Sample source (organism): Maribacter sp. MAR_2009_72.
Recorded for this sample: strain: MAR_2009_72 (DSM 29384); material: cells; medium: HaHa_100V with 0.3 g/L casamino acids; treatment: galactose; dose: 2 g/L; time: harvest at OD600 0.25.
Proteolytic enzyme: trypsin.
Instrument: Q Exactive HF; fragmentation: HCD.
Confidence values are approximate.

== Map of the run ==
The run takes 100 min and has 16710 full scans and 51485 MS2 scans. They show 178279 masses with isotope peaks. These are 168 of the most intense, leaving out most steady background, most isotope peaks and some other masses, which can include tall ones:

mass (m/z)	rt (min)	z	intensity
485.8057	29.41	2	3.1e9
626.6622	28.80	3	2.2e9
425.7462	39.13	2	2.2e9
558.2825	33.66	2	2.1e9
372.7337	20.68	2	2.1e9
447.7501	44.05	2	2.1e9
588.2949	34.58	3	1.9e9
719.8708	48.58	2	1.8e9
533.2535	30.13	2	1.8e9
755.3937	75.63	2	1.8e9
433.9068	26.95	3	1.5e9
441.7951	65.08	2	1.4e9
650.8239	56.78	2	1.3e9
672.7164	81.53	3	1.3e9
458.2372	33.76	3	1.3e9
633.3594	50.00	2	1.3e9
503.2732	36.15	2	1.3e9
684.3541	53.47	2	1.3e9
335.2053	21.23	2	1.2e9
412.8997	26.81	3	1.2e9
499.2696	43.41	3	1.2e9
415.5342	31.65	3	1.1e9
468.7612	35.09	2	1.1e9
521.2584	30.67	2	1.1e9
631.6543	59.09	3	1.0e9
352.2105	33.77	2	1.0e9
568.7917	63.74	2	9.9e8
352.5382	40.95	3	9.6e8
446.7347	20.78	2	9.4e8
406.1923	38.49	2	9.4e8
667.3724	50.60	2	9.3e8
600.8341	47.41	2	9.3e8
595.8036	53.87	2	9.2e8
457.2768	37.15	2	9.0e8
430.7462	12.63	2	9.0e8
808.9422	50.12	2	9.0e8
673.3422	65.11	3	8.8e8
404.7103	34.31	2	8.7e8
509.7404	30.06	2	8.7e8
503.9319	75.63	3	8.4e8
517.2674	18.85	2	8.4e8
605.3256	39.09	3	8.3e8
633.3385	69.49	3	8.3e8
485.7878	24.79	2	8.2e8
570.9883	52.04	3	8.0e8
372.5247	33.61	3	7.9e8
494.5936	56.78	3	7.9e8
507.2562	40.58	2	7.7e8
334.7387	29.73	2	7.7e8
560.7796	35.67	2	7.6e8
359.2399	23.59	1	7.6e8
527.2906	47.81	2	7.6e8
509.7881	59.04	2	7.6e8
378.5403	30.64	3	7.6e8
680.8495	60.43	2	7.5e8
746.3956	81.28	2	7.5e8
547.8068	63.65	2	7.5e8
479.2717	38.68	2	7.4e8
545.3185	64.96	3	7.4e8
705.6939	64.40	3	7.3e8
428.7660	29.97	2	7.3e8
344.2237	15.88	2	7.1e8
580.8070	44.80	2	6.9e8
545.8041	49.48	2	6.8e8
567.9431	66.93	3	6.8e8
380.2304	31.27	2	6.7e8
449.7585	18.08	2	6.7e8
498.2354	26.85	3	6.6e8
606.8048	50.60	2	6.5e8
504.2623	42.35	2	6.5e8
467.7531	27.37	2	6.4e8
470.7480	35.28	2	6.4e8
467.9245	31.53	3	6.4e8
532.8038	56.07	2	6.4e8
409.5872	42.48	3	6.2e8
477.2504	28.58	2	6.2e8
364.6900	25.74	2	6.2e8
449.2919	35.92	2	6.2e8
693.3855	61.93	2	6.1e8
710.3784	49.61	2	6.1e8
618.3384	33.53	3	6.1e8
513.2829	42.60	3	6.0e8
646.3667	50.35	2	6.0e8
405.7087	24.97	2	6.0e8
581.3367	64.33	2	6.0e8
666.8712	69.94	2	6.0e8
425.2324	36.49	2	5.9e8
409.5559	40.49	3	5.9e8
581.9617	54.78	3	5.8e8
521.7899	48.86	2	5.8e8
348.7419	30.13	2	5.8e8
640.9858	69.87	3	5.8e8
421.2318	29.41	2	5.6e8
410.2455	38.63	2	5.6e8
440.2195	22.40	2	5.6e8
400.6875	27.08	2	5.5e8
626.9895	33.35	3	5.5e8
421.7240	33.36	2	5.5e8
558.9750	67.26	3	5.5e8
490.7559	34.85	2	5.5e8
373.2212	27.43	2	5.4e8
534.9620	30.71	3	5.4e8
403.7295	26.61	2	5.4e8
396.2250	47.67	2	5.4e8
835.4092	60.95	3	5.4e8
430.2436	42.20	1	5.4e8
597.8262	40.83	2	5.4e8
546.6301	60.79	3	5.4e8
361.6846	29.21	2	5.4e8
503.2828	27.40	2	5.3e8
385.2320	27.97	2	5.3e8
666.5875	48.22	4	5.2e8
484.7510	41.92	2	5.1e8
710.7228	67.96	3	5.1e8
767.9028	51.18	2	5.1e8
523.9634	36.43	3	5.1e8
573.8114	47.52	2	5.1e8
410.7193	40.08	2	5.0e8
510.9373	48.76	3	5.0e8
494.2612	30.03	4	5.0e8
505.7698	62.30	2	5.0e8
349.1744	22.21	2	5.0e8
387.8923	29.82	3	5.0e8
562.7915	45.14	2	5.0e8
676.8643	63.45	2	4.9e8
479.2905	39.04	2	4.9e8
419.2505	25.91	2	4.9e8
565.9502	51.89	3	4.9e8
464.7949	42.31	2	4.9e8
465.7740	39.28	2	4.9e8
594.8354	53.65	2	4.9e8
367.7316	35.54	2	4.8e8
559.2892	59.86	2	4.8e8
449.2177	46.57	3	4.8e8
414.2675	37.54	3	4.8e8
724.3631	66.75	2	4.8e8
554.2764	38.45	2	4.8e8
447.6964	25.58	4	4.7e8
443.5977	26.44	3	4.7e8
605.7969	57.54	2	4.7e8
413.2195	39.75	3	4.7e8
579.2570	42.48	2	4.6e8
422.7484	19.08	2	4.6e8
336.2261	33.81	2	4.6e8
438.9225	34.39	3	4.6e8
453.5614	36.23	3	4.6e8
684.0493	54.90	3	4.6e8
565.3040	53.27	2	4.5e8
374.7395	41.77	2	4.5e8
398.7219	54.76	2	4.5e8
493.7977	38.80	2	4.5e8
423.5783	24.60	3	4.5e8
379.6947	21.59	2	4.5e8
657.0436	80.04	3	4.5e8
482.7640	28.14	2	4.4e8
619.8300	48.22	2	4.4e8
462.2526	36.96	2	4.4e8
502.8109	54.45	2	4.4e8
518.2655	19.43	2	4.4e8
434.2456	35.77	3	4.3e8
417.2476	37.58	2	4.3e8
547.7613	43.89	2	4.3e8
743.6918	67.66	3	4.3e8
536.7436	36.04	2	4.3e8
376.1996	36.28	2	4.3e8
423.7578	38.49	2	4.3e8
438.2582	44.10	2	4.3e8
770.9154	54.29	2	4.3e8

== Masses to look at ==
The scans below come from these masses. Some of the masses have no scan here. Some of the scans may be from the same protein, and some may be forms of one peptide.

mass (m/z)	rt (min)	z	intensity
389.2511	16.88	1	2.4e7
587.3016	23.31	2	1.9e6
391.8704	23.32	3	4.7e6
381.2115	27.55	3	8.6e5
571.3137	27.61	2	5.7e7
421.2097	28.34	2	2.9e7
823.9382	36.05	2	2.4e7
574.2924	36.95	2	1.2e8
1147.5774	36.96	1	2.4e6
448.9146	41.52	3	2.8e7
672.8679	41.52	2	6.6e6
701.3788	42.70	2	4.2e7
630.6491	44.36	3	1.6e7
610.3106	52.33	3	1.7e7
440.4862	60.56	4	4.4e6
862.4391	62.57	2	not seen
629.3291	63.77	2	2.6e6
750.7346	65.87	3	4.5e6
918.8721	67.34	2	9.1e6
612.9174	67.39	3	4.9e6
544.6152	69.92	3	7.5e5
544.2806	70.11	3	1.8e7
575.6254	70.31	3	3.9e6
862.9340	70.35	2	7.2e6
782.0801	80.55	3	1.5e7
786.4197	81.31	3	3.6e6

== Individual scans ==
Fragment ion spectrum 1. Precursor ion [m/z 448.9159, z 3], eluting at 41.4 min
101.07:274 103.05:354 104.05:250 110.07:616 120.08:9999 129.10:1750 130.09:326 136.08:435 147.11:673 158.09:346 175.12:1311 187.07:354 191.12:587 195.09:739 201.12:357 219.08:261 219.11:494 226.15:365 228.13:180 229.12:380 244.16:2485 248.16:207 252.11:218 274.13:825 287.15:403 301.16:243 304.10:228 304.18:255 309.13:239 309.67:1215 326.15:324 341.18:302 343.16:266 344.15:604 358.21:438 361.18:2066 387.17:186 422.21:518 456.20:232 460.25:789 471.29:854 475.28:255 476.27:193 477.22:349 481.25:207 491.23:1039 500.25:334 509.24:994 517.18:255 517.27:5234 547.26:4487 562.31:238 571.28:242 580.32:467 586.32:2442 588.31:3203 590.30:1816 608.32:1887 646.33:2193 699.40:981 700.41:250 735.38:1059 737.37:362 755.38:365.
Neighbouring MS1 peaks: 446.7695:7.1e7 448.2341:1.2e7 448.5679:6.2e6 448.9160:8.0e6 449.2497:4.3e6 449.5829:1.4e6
Assignment: FRQDVIDLNPK (near certain)
Protein: SGNH/GDSL hydrolase family protein (V1I91_08070, A0ABU7ISS4, Maribacter cobaltidurans)
Fragment ions:
- 101.07: imm. Q
- 120.08: imm. F
- 129.10: y1-H2O
- 130.09: y1-NH3
- 147.11: y1
- 201.12: ID-CO internal
- 226.15: y2-H2O
- 228.13: LN internal
- 229.12: ID internal
- 244.16: y2
- 274.13: b4²⁺
- 287.15: b2-NH3
- 304.18: b2
- 341.18: y3-NH3
- 343.16: QDV internal
- 358.21: y3
- 471.29: y4
- 547.26: b4
- 586.32: y5
- 646.33: b5
- 699.40: y6

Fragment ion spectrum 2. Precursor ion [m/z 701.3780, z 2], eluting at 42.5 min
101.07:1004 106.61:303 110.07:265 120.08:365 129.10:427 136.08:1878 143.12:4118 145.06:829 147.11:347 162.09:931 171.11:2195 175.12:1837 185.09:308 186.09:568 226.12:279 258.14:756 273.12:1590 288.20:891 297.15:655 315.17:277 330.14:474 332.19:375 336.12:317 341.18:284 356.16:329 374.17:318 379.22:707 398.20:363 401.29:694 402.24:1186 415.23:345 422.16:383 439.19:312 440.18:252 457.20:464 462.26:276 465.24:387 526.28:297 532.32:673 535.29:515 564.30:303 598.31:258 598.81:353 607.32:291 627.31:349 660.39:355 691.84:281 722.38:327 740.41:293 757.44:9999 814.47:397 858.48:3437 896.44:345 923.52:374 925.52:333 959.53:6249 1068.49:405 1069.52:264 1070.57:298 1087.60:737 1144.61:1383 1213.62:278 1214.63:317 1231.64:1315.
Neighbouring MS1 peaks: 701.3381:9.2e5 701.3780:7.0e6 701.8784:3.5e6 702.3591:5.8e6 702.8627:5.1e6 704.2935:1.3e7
Assignment: GISGQTTPQMLIR (near certain)
Protein: SGNH/GDSL hydrolase family protein (V1I91_08070, A0ABU7ISS4, Maribacter cobaltidurans)
Fragment ions:
- 101.07: imm. Q
- 143.12: a2
- 145.06: SG internal
- 171.11: b2
- 175.12: y1
- 186.09: GQ internal
- 226.12: PQ internal
- 258.14: b3
- 273.12: SGQ internal
- 288.20: y2
- 297.15: b4-H2O
- 315.17: b4
- 374.17: SGQT internal
- 379.22: y6²⁺
- 401.29: y3
- 532.32: y4
- 535.29: y9-H2O²⁺
- 564.30: y10-NH3²⁺
- 607.32: y11-H2O²⁺
- 627.31: b7-H2O
- 660.39: y5
- 740.41: y6-NH3
- 757.44: y6
- 858.48: y7
- 959.53: y8
- 1070.57: y9-NH3
- 1087.60: y9
- 1144.61: y10
- 1213.62: y11-H2O
- 1214.63: y11-NH3
- 1231.64: y11

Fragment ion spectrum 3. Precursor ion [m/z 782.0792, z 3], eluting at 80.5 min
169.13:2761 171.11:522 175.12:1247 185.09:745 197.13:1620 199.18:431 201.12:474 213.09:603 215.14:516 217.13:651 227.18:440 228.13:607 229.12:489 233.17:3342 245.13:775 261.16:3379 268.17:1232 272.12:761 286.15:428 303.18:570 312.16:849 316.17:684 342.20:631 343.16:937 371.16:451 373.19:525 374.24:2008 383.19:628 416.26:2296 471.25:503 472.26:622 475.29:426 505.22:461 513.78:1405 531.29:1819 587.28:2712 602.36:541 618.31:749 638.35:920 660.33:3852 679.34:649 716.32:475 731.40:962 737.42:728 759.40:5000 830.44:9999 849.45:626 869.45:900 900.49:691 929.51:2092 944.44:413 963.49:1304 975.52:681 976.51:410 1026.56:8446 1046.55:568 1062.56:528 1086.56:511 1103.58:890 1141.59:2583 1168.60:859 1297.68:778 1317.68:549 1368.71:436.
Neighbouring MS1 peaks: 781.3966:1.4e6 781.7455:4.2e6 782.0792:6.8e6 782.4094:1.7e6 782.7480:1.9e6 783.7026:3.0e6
Assignment: FILLDEPFAGVDPVAVEDIQR picked at isotope +1 (near certain)
Protein: Lipopolysaccharide export system ATP-binding protein (SAMN05192540_2325, A0A1H4PNF3, Maribacter dokdonensis)
Fragment ions:
- 169.13: PV-CO internal
- 171.11: VA internal
- 175.12: y1
- 185.09: DP-CO internal
- 197.13: PV internal
- 199.18: IL-CO internal
- 201.12: LD-CO internal
- 213.09: DP internal
- 217.13: PF-CO internal
- 227.18: IL internal
- 228.13: AGV internal
- 229.12: LD internal
- 233.17: a2
- 245.13: PF internal
- 261.16: b2
- 268.17: PVA internal
- 272.12: GVD internal
- 286.15: y2-NH3
- 303.18: y2
- 312.16: VDP internal
- 316.17: PFA internal
- 342.20: LLD internal
- 343.16: AGVD internal
- 373.19: PFAG internal
- 374.24: b3
- 383.19: DPVA internal
- 416.26: y3
- 471.25: LLDE internal
- 472.26: PFAGV internal
- 513.78: y9²⁺
- 531.29: y4
- 587.28: PFAGVD internal
- 660.33: y5
- 731.40: b6
- 759.40: y6
- 830.44: y7
- 929.51: y8
- 975.52: b8
- 1026.56: y9
- 1046.55: b9
- 1103.58: b10
- 1141.59: y10
- 1297.68: y12
- 1317.68: b12
- 1368.71: y13

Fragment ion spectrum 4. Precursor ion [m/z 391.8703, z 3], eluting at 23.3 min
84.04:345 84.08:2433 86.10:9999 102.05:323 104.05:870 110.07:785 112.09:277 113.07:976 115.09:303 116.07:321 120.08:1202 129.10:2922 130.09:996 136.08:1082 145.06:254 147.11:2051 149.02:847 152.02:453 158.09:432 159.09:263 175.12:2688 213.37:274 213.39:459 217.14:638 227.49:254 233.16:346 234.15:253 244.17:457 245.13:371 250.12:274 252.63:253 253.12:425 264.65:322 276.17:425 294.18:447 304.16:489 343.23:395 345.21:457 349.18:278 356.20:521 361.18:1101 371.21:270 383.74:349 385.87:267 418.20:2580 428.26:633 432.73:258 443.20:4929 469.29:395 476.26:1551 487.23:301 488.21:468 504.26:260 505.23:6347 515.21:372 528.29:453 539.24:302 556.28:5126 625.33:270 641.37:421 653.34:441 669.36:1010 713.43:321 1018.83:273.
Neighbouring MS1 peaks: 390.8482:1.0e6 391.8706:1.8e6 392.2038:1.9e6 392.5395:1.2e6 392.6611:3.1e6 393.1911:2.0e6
Assignment: NRGDLLSGGER (near certain)
Protein: Lipopolysaccharide export system ATP-binding protein (SAMN05192540_2325, A0A1H4PNF3, Maribacter dokdonensis)
Fragment ions:
- 84.04: imm. E-H2O
- 86.10: imm. L/I
- 102.05: imm. E
- 112.09: imm. R-NH3
- 145.06: SG internal
- 158.09: y1-NH3
- 175.12: y1
- 253.12: y5²⁺
- 304.16: y2
- 361.18: y3
- 385.87: precursor-H2O³⁺
- 418.20: y4
- 443.20: b4
- 487.23: y5-H2O
- 488.21: y5-NH3
- 505.23: y5
- 528.29: a5
- 556.28: b5
- 641.37: a6
- 669.36: b6

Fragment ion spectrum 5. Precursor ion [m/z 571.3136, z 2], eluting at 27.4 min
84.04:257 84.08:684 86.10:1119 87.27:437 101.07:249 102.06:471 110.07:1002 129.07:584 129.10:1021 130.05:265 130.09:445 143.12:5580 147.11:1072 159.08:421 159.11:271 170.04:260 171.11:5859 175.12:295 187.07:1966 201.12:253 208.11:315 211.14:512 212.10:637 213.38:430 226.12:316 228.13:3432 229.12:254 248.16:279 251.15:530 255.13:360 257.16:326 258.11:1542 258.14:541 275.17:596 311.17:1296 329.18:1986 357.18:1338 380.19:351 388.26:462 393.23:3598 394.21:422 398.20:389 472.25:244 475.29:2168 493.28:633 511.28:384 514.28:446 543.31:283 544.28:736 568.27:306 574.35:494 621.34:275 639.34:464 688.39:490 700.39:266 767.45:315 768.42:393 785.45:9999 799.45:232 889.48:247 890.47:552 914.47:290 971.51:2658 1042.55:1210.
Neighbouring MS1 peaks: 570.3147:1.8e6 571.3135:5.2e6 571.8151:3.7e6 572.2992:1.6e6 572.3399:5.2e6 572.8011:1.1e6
Assignment: VAGEPNVSIQK (near certain)
Fragment ions:
- 84.04: imm. E-H2O
- 84.08: imm. K-NH3
- 86.10: imm. L/I
- 101.07: imm. Q
- 102.06: imm. E
- 129.07: AG internal
- 129.10: y1-H2O
- 130.09: y1-NH3
- 143.12: a2
- 147.11: y1
- 159.08: GE-CO internal
- 171.11: b2
- 187.07: GE internal
- 201.12: SI internal
- 212.10: PN internal
- 228.13: b3
- 257.16: y2-H2O
- 258.11: AGE internal
- 258.14: y2-NH3
- 275.17: y2
- 311.17: PNV internal
- 329.18: a4
- 357.18: b4
- 388.26: y3
- 393.23: y7²⁺
- 398.20: PNVS internal
- 475.29: y4
- 511.28: PNVSI internal
- 568.27: b6
- 574.35: y5
- 639.34: PNVSIQ internal
- 688.39: y6
- 768.42: y7-NH3
- 785.45: y7
- 971.51: y9
- 1042.55: y10

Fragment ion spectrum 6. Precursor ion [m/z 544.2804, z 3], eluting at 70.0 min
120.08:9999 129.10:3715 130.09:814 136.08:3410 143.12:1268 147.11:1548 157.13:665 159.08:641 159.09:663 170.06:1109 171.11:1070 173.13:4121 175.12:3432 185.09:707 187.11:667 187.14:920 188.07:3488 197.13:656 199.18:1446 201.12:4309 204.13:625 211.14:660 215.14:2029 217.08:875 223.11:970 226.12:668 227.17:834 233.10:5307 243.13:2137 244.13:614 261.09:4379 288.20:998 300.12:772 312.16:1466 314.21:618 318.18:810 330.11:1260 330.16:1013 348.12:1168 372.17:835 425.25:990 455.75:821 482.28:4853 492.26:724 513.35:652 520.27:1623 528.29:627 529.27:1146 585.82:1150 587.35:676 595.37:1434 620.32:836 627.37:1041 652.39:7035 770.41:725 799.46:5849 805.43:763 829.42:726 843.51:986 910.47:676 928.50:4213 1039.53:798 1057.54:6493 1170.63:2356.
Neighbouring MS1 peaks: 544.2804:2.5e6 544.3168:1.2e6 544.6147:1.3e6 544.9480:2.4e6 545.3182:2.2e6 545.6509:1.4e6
Assignment: MESLIEEFGLGHIR (near certain)
Protein: Lipopolysaccharide export system ATP-binding protein (SAMN05192540_2325, A0A1H4PNF3, Maribacter dokdonensis)
Fragment ions:
- 120.08: imm. F
- 143.12: GL-CO internal
- 171.11: GL internal
- 173.13: SL-CO internal
- 175.12: y1
- 199.18: LI-CO internal
- 201.12: SL internal
- 215.14: IE-CO internal
- 217.08: ES internal
- 227.17: LI internal
- 233.10: a2
- 243.13: IE internal
- 261.09: b2
- 288.20: y2
- 312.16: ESL-H2O internal
- 314.21: SLI internal
- 330.11: b3-H2O
- 330.16: ESL internal
- 348.12: b3
- 372.17: IEE internal
- 455.75: y8-H2O²⁺
- 482.28: y4
- 520.27: y9-H2O²⁺
- 529.27: y9²⁺
- 585.82: y10²⁺
- 595.37: y5
- 652.39: y6
- 799.46: y7
- 928.50: y8
- 1039.53: y9-H2O
- 1057.54: y9
- 1170.63: y10

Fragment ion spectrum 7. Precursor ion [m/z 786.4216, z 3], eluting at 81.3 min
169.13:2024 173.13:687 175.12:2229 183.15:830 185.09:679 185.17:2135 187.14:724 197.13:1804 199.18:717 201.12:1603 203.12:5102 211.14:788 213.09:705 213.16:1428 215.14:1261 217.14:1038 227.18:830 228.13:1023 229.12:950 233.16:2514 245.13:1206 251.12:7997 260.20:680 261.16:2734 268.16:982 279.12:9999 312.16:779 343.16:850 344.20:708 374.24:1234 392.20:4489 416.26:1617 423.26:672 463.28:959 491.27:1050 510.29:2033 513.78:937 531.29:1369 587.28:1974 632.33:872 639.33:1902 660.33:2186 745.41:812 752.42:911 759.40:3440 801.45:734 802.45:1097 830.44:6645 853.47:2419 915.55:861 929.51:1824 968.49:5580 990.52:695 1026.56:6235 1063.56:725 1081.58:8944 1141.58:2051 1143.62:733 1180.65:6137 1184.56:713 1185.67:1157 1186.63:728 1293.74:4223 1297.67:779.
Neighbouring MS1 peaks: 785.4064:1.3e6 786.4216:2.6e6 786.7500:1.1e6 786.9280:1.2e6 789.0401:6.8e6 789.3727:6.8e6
Assignment: FILLDE[+14.0157]PFAGVDPVAVEDIQR (likely) or FILLD[+14.0157]EPFAGVDPVAVEDIQR (long shot)
Too few site-determining ions to place the modification firmly.
Protein: Lipopolysaccharide export system ATP-binding protein (SAMN05192540_2325, A0A1H4PNF3, Maribacter dokdonensis)
Fragment ions (best match):
- 175.12: y1
- 228.13: AGV internal
- 233.16: a2
- 261.16: b2
- 268.16: PVA internal
- 312.16: VDP internal
- 343.16: AGVD internal
- 374.24: b3
- 416.26: y3
- 513.78: y9²⁺
- 531.29: y4
- 587.28: PFAGVD internal
- 660.33: y5
- 745.41: b6
- 759.40: y6
- 830.44: y7
- 929.51: y8
- 1026.56: y9
- 1141.58: y10
- 1297.67: y12

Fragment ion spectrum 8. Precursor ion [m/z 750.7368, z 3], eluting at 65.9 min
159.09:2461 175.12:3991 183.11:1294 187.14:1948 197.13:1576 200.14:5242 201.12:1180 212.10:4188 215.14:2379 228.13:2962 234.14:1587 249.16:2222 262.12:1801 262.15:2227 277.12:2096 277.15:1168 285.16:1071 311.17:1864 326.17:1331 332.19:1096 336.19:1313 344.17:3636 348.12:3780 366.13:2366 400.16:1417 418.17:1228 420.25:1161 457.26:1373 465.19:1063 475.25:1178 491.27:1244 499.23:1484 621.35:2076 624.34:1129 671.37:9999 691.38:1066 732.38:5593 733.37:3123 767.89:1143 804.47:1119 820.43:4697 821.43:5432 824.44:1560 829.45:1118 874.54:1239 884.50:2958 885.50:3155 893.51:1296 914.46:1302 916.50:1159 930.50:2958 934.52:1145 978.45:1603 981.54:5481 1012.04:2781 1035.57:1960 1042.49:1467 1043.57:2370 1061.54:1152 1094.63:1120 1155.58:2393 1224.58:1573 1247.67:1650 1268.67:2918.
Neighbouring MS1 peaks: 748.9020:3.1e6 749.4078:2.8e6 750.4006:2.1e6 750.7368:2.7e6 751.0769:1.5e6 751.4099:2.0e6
Assignment: unassigned

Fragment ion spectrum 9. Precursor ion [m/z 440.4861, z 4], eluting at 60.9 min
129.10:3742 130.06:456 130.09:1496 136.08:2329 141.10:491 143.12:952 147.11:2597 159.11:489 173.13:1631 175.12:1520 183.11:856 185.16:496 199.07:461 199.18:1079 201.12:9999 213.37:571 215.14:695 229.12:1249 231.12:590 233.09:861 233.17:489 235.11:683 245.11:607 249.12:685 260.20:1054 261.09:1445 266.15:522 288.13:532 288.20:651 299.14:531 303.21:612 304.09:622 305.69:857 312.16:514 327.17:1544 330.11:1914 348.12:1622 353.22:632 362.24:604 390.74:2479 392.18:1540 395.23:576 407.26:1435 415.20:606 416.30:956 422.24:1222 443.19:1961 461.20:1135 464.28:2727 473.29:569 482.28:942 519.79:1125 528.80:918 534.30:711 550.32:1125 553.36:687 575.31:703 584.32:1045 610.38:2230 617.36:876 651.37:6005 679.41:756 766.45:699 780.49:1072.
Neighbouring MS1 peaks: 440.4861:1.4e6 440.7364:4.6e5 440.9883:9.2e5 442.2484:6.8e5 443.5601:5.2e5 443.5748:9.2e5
Compared with scan 6, the neutral mass is about 128.10 Da heavier. Recurring here: scan 6's b2 and b3. Moved by the same mass: that scan's y1 to 303.21 (y2 here), y2 to 416.30 (y3 here), y4 to 610.38 (y5 here), y6 to 780.49 (y7 here).
Assignment: MESLIEEFGLGHIRK (near certain)
Protein: Lipopolysaccharide export system ATP-binding protein (SAMN05192540_2325, A0A1H4PNF3, Maribacter dokdonensis)
Fragment ions:
- 129.10: y1-H2O
- 130.09: y1-NH3
- 147.11: y1
- 233.09: a2
- 261.09: b2
- 303.21: y2
- 305.69: y5²⁺
- 330.11: b3-H2O
- 348.12: b3
- 362.24: y6²⁺
- 390.74: y7²⁺
- 416.30: y3
- 443.19: b4-H2O
- 461.20: b4
- 464.28: y8²⁺
- 519.79: y9-H2O²⁺
- 528.80: y9²⁺
- 553.36: y4
- 584.32: y10-H2O²⁺
- 610.38: y5
- 780.49: y7

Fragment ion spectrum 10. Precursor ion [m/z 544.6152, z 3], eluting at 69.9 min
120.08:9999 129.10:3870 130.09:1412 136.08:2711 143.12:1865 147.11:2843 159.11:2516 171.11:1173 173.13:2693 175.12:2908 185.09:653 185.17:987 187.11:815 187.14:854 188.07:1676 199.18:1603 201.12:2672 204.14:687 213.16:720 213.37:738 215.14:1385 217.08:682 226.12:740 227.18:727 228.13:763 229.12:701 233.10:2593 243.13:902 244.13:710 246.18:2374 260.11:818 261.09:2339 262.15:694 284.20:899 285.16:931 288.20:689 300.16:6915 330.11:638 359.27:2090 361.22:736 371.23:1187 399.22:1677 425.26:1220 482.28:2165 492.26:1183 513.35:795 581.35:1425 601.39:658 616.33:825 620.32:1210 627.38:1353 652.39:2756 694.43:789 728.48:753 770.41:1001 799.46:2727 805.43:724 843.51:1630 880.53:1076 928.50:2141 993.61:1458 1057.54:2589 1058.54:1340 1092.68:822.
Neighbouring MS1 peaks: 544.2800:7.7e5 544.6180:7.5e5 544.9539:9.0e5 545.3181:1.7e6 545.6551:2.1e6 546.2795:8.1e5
Assignment: MESLIEEFGLGHIR picked at isotope +1 (near certain)
Protein: Lipopolysaccharide export system ATP-binding protein (SAMN05192540_2325, A0A1H4PNF3, Maribacter dokdonensis)
Fragment ions:
- 120.08: imm. F
- 175.12: y1
- 228.13: GLG internal
- 233.10: a2
- 261.09: b2
- 288.20: y2
- 330.11: b3-H2O
- 425.26: y3
- 482.28: y4
- 652.39: y6
- 799.46: y7
- 928.50: y8
- 1057.54: y9

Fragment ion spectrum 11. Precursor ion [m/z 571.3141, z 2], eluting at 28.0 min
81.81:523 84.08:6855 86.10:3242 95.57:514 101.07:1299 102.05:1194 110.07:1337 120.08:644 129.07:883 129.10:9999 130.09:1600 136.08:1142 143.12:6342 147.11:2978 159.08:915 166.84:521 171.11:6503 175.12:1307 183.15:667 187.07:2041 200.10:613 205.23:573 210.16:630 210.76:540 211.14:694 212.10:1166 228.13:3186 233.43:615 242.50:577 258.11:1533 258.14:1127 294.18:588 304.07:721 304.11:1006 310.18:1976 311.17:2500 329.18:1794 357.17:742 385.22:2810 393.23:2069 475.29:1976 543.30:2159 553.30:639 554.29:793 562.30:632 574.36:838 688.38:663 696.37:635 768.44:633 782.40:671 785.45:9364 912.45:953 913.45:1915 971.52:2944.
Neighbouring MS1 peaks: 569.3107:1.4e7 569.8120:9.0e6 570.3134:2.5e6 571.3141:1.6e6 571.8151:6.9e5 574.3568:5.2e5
Same precursor as scan 5. Recurring here: scan 5's b3, b4, y1, y4, y5, y7, y7²⁺ and y9.
Assignment: VAGEPNVSIQK (near certain)
Fragment ions:
- 84.08: imm. K-NH3
- 86.10: imm. L/I
- 101.07: imm. Q
- 102.05: imm. E
- 129.07: AG internal
- 129.10: y1-H2O
- 130.09: y1-NH3
- 143.12: a2
- 147.11: y1
- 159.08: GE-CO internal
- 171.11: b2
- 187.07: GE internal
- 212.10: PN internal
- 228.13: b3
- 258.11: AGE internal
- 258.14: y2-NH3
- 329.18: a4
- 357.17: b4
- 393.23: y7²⁺
- 475.29: y4
- 562.30: precursor-H2O²⁺
- 574.36: y5
- 785.45: y7
- 971.52: y9

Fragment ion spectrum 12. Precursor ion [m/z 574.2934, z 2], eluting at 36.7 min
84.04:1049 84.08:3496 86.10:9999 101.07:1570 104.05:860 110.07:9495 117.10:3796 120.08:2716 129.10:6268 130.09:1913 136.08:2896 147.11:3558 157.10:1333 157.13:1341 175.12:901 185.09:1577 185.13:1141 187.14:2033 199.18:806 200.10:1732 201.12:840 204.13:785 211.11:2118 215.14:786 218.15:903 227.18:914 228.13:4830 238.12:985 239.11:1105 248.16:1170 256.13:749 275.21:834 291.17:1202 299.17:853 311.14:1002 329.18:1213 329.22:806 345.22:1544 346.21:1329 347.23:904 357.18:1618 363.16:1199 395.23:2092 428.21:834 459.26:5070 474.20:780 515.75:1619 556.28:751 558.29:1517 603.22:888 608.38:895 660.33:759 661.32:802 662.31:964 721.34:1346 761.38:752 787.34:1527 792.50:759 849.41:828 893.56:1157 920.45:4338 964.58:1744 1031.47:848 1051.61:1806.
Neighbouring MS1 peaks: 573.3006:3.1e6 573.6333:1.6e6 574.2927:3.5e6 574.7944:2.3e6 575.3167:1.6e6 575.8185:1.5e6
Assignment: VQAQYYFTK (near certain)
Fragment ions:
- 84.04: imm. Q-NH3
- 84.08: imm. K-NH3
- 101.07: imm. Q
- 120.08: imm. F
- 129.10: y1-H2O
- 130.09: y1-NH3
- 136.08: imm. Y
- 147.11: y1
- 211.11: b2-NH3
- 228.13: b2
- 248.16: y2
- 299.17: b3
- 363.16: AQY internal
- 395.23: y3
- 474.20: YYF internal
- 515.75: y8-H2O²⁺
- 558.29: y4
- 849.41: y6
- 920.45: y7
- 1031.47: y8-NH3

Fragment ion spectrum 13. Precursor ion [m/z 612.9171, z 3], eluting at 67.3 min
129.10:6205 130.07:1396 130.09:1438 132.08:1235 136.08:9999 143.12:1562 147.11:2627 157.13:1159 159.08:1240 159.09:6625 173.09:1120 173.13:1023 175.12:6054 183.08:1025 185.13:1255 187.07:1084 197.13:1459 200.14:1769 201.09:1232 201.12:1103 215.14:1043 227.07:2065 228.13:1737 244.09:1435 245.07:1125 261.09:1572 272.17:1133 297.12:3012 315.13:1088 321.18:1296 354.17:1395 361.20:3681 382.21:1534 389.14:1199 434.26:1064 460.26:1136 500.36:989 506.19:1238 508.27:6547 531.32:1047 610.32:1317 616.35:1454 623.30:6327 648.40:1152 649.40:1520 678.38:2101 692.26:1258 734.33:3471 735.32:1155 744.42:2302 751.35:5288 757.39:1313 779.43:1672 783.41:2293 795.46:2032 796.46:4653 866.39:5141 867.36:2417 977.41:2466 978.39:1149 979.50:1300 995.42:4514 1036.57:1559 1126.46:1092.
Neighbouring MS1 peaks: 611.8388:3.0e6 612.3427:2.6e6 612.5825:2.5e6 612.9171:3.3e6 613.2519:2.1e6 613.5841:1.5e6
Assignment: WSDASYMEDQDFWR picked at isotope +1 (near certain)
Fragment ions:
- 136.08: imm. Y
- 159.08: AS internal
- 159.09: imm. W
- 175.12: y1
- 187.07: DA internal
- 227.07: ED-H2O internal
- 244.09: DQ internal
- 245.07: ED internal
- 261.09: ME internal
- 361.20: y2
- 389.14: b3
- 506.19: DQDF internal
- 508.27: y3
- 623.30: y4
- 692.26: b6-H2O
- 734.33: y5-NH3
- 751.35: y5
- 866.39: y6
- 977.41: y7-H2O
- 978.39: y7-NH3
- 995.42: y7
- 1126.46: y8

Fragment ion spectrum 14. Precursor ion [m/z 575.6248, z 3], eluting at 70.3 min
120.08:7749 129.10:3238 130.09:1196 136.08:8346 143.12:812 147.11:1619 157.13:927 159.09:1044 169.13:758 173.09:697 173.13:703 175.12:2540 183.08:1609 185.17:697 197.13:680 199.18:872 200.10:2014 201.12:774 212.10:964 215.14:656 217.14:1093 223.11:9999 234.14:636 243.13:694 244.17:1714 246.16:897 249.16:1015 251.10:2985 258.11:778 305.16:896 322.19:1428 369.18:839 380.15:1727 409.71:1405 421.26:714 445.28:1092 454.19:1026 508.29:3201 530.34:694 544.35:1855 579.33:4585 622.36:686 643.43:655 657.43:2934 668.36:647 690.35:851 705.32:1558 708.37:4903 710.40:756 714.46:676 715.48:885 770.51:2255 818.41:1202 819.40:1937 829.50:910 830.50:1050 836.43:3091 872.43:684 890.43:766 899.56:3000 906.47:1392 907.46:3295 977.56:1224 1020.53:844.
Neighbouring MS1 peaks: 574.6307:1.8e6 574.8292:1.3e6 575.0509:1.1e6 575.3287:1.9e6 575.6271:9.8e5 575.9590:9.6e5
Assignment: AQN[+0.9840]GIGYLAQEASVFR (very likely)
Protein: Lipopolysaccharide export system ATP-binding protein (SAMN05192540_2325, A0A1H4PNF3, Maribacter dokdonensis)
Fragment ions:
- 120.08: imm. F
- 136.08: imm. Y
- 175.12: y1
- 183.08: b2-NH3
- 200.10: b2
- 258.11: QE internal
- 305.16: y2-NH3
- 322.19: y2
- 409.71: y7-H2O²⁺
- 421.26: y3
- 508.29: y4
- 579.33: y5
- 668.36: y12-H2O²⁺
- 690.35: y6-H2O
- 705.32: b7
- 708.37: y6
- 818.41: b8
- 819.40: y7-NH3
- 836.43: y7
- 890.43: y8-NH3
- 907.46: y8

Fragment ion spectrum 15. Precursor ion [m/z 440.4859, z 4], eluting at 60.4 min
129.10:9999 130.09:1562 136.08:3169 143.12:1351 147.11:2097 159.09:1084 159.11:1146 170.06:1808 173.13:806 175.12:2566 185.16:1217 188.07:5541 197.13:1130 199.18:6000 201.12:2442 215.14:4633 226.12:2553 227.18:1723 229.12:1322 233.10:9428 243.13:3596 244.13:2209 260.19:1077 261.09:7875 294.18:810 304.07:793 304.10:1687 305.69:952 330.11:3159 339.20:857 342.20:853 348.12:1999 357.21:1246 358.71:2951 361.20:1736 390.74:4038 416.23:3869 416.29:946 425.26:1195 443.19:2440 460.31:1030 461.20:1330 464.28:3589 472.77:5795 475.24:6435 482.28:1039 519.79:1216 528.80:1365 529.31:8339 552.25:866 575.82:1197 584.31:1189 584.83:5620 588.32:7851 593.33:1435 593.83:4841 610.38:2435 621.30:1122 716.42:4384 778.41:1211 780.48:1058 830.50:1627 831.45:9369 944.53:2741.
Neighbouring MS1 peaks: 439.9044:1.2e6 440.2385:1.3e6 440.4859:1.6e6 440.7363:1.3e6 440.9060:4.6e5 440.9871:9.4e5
The same precursor as scan 9. Shared peaks include that scan's y1, y3, y5, y5²⁺, y7, y7²⁺, y8²⁺ and y9²⁺.
Assignment: MESLIEEFGLGHIRK (near certain)
Protein: Lipopolysaccharide export system ATP-binding protein (SAMN05192540_2325, A0A1H4PNF3, Maribacter dokdonensis)
Fragment ions:
- 129.10: y1-H2O
- 130.09: y1-NH3
- 147.11: y1
- 233.10: a2
- 261.09: b2
- 305.69: y5²⁺
- 330.11: b3-H2O
- 348.12: b3
- 390.74: y7²⁺
- 416.29: y3
- 443.19: b4-H2O
- 461.20: b4
- 464.28: y8²⁺
- 519.79: y9-H2O²⁺
- 528.80: y9²⁺
- 584.31: y10-H2O²⁺
- 593.33: y10²⁺
- 610.38: y5
- 780.48: y7
Apparently also in the isolation window: MELLDKLNWR, charge 3, m/z 439.90; its peaks: y1 175.12, y2 361.20, y3 475.24, y4 588.32, y5 716.42, y6 831.45, y7 944.53

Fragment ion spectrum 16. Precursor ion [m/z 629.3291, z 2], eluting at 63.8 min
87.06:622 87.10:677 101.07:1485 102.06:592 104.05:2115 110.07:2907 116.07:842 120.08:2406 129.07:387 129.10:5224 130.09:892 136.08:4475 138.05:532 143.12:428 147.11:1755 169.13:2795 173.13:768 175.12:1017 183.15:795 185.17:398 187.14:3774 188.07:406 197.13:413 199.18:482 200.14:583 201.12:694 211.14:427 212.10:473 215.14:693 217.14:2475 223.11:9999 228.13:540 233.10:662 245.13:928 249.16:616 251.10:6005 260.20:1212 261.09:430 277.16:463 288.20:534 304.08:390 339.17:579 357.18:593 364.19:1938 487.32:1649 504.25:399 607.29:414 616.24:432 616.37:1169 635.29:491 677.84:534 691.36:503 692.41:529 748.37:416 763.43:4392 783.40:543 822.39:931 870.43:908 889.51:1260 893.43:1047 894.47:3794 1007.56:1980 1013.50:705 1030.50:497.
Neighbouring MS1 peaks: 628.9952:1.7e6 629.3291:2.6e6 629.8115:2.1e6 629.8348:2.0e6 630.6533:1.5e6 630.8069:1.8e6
Assignment: SYLMFEGGILK (near certain)
Protein: Lipopolysaccharide export system ATP-binding protein (SAMN05192540_2325, A0A1H4PNF3, Maribacter dokdonensis)
Fragment ions:
- 102.06: imm. E
- 104.05: imm. M
- 120.08: imm. F
- 129.10: y1-H2O
- 130.09: y1-NH3
- 136.08: imm. Y
- 147.11: y1
- 217.14: LM-CO internal
- 223.11: a2
- 228.13: GGI internal
- 245.13: LM internal
- 249.16: YL-CO internal
- 251.10: b2
- 260.20: y2
- 277.16: YL internal
- 357.18: EGGI internal
- 364.19: b3
- 487.32: y5
- 616.37: y6
- 763.43: y7
- 894.47: y8
- 1007.56: y9

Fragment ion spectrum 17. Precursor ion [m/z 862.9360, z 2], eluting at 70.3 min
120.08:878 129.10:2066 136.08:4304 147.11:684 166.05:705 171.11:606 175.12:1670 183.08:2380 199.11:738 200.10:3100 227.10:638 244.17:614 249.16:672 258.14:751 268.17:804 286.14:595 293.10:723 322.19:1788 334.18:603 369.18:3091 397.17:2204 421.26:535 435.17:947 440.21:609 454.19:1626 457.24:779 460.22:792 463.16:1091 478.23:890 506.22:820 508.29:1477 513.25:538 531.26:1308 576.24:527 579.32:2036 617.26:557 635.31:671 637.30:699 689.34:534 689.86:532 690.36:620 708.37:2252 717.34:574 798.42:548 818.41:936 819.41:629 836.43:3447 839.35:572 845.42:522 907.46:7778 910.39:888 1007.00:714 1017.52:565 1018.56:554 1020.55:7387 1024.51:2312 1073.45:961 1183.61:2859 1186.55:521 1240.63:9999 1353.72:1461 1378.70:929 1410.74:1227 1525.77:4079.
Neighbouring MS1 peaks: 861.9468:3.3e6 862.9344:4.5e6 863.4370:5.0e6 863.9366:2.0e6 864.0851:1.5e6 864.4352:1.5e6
The same neutral mass as scan 14, in a different charge state and at about the same time. The peaks in common include that scan's b2, y1, y2, y3, y5, y6, y7 and y8.
Assignment: AQN[+0.9840]GIGYLAQEASVFR (near certain)
Protein: Lipopolysaccharide export system ATP-binding protein (SAMN05192540_2325, A0A1H4PNF3, Maribacter dokdonensis)
Fragment ions:
- 120.08: imm. F
- 136.08: imm. Y
- 171.11: GI internal
- 175.12: y1
- 183.08: b2-NH3
- 200.10: b2
- 258.14: ASV internal
- 286.14: N[+0.9840]GI internal
- 322.19: y2
- 334.18: IGY internal
- 421.26: y3
- 579.32: y5
- 690.36: y6-H2O
- 708.37: y6
- 819.41: y7-NH3
- 836.43: y7
- 907.46: y8
- 1020.55: y9
- 1183.61: y10
- 1240.63: y11
- 1353.72: y12
- 1410.74: y13
- 1525.77: y14

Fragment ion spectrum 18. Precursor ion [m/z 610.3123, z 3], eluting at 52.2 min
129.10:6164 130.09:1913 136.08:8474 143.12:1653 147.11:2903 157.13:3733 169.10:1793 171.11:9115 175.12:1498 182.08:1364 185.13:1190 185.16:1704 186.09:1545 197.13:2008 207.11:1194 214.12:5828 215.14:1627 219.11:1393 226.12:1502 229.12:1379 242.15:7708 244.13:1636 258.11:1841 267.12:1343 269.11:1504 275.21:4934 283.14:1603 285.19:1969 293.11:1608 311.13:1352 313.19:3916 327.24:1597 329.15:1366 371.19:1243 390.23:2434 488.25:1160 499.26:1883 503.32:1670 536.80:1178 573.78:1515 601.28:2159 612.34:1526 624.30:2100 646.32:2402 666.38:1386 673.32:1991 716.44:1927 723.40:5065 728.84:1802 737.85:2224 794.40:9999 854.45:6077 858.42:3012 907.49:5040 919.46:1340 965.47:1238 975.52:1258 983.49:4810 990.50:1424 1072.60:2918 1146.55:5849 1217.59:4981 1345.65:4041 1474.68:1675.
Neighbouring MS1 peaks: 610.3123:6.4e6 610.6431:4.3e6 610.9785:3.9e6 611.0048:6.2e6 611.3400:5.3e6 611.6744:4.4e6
Assignment: unidentified

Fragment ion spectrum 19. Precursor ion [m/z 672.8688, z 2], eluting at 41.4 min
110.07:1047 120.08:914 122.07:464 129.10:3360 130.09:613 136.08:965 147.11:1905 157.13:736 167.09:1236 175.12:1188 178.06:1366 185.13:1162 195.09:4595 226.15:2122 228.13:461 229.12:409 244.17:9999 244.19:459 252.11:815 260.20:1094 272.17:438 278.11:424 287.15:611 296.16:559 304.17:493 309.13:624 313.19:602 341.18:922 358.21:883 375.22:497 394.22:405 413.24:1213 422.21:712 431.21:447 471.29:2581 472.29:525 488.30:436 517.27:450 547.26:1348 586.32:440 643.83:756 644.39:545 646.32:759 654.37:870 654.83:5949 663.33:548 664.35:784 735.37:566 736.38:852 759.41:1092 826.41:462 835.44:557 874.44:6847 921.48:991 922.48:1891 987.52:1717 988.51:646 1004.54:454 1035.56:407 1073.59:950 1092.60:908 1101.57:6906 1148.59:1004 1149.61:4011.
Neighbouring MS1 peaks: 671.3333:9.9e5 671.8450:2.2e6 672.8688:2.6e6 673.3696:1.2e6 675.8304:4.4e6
The same neutral mass as scan 1, in a different charge state and at about the same time. Recurring here: scan 1's b2, b4, b5, y1, y2, y3, y4 and y5.
Assignment: FRQDVIDLNPK (near certain)
Protein: SGNH/GDSL hydrolase family protein (V1I91_08070, A0ABU7ISS4, Maribacter cobaltidurans)
Fragment ions:
- 120.08: imm. F
- 129.10: y1-H2O
- 130.09: y1-NH3
- 147.11: y1
- 226.15: y2-H2O
- 228.13: LN internal
- 229.12: ID internal
- 244.17: y2
- 287.15: b2-NH3
- 304.17: b2
- 341.18: y3-NH3
- 358.21: y3
- 471.29: y4
- 547.26: b4
- 586.32: y5
- 646.32: b5
- 664.35: precursor-NH3²⁺
- 759.41: b6
- 874.44: b7
- 987.52: b8
- 1101.57: b9

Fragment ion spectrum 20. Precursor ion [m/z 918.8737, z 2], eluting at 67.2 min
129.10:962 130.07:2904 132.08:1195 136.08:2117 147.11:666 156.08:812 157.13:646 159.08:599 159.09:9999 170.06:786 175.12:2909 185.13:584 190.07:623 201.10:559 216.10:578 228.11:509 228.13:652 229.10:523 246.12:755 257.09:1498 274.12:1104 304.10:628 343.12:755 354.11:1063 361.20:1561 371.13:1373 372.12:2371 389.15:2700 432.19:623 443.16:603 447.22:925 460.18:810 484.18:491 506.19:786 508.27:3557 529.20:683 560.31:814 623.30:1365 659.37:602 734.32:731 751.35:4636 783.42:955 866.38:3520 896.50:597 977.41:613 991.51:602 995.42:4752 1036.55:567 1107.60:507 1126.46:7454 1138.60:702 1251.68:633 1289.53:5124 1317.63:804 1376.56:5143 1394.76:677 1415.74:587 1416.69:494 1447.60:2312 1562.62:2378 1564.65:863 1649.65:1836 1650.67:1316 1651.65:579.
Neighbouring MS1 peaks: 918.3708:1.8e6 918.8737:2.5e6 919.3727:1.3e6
Assignment: WSDASYMEDQDFWR picked at isotope +1 (near certain)
Fragment ions:
- 136.08: imm. Y
- 159.08: AS internal
- 159.09: imm. W
- 175.12: y1
- 246.12: a2
- 274.12: b2
- 361.20: y2
- 371.13: b3-H2O
- 389.15: b3
- 432.19: a4
- 460.18: b4
- 506.19: DQDF internal
- 508.27: y3
- 529.20: b5-H2O
- 623.30: y4
- 751.35: y5
- 866.38: y6
- 977.41: y7-H2O
- 995.42: y7
- 1126.46: y8
- 1289.53: y9
- 1376.56: y10
- 1447.60: y11
- 1562.62: y12
- 1649.65: y13

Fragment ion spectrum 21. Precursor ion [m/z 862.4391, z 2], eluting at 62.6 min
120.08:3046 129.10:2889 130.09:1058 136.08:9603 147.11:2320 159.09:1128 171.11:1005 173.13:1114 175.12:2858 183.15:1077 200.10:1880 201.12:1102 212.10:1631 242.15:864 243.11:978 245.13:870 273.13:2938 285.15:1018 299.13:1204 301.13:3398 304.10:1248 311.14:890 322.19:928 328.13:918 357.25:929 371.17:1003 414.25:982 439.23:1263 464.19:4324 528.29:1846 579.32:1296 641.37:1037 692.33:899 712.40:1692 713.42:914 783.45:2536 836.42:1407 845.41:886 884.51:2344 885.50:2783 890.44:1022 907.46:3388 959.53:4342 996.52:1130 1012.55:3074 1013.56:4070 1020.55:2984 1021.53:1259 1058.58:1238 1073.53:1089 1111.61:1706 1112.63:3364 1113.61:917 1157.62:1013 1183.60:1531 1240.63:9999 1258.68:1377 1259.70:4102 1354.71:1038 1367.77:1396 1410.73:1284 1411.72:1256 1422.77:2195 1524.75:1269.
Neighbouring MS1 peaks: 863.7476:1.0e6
Relative to scan 14, this peptide measures about 0.99 Da lighter. The peaks in common include scan 14's b2, y1, y2, y5, y7 and y8.
Assignment: AQNGIGYLAQEASVFR (near certain)
Protein: Lipopolysaccharide export system ATP-binding protein (SAMN05192540_2325, A0A1H4PNF3, Maribacter dokdonensis)
Fragment ions:
- 120.08: imm. F
- 136.08: imm. Y
- 175.12: y1
- 200.10: b2
- 285.15: NGI internal
- 322.19: y2
- 371.17: b4
- 579.32: y5
- 836.42: y7
- 890.44: y8-NH3
- 907.46: y8
- 1020.55: y9
- 1183.60: y10
- 1240.63: y11
- 1410.73: y13
- 1524.75: y14
Apparently also in the isolation window: NWYFVQTAAINPAAR, charge 2, m/z 861.44; its peaks: b2 301.13, y4 414.25, b3 464.19, y5 528.29, y6 641.37, y7 712.40, y8 783.45, y10 1012.55, y11 1111.61, y12 1258.68

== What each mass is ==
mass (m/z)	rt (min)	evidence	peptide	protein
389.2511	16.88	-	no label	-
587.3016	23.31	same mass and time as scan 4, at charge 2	NRGDLLSGGER	Lipopolysaccharide export system ATP-binding protein (A0A1H4PNF3)
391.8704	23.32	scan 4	NRGDLLSGGER	Lipopolysaccharide export system ATP-binding protein (A0A1H4PNF3)
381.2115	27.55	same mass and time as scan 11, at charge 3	VAGEPNVSIQK	-
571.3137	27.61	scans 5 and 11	VAGEPNVSIQK	-
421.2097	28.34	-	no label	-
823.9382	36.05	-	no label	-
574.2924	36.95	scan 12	VQAQYYFTK	-
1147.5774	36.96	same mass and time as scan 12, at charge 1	VQAQYYFTK	-
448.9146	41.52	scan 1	FRQDVIDLNPK	SGNH/GDSL hydrolase family protein (A0ABU7ISS4)
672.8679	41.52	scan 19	FRQDVIDLNPK	SGNH/GDSL hydrolase family protein (A0ABU7ISS4)
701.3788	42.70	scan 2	GISGQTTPQMLIR	SGNH/GDSL hydrolase family protein (A0ABU7ISS4)
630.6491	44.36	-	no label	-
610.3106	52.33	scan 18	no label	-
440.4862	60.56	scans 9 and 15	MESLIEEFGLGHIRK	Lipopolysaccharide export system ATP-binding protein (A0A1H4PNF3)
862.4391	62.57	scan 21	AQNGIGYLAQEASVFR	Lipopolysaccharide export system ATP-binding protein (A0A1H4PNF3)
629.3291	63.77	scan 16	SYLMFEGGILK	Lipopolysaccharide export system ATP-binding protein (A0A1H4PNF3)
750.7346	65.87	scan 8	no label	-
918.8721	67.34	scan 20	WSDASYMEDQDFWR picked at isotope +1	-
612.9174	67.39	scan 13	WSDASYMEDQDFWR picked at isotope +1	-
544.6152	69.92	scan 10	MESLIEEFGLGHIR picked at isotope +1	Lipopolysaccharide export system ATP-binding protein (A0A1H4PNF3)
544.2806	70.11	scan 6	MESLIEEFGLGHIR	Lipopolysaccharide export system ATP-binding protein (A0A1H4PNF3)
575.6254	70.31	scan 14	AQN[+0.9840]GIGYLAQEASVFR	Lipopolysaccharide export system ATP-binding protein (A0A1H4PNF3)
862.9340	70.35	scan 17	AQN[+0.9840]GIGYLAQEASVFR	Lipopolysaccharide export system ATP-binding protein (A0A1H4PNF3)
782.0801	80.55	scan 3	FILLDEPFAGVDPVAVEDIQR picked at isotope +1	Lipopolysaccharide export system ATP-binding protein (A0A1H4PNF3)
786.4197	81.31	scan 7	FILLDE[+14.0157]PFAGVDPVAVEDIQR (site uncertain)	Lipopolysaccharide export system ATP-binding protein (A0A1H4PNF3)

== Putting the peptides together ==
- Scans 1, 2 and 19: 2 peptides of SGNH/GDSL hydrolase family protein (V1I91_08070, A0ABU7ISS4, Maribacter cobaltidurans). These scans cover residues 77-100 of its 229 residues.
- Scans 3, 4, 6, 7, 9, 10, 14, 15, 16, 17 and 21: 6 peptides of Lipopolysaccharide export system ATP-binding protein (SAMN05192540_2325, A0A1H4PNF3, Maribacter dokdonensis). These scans cover residues 75-90, 116-141, 156-176 and 205-215 of its 246 residues.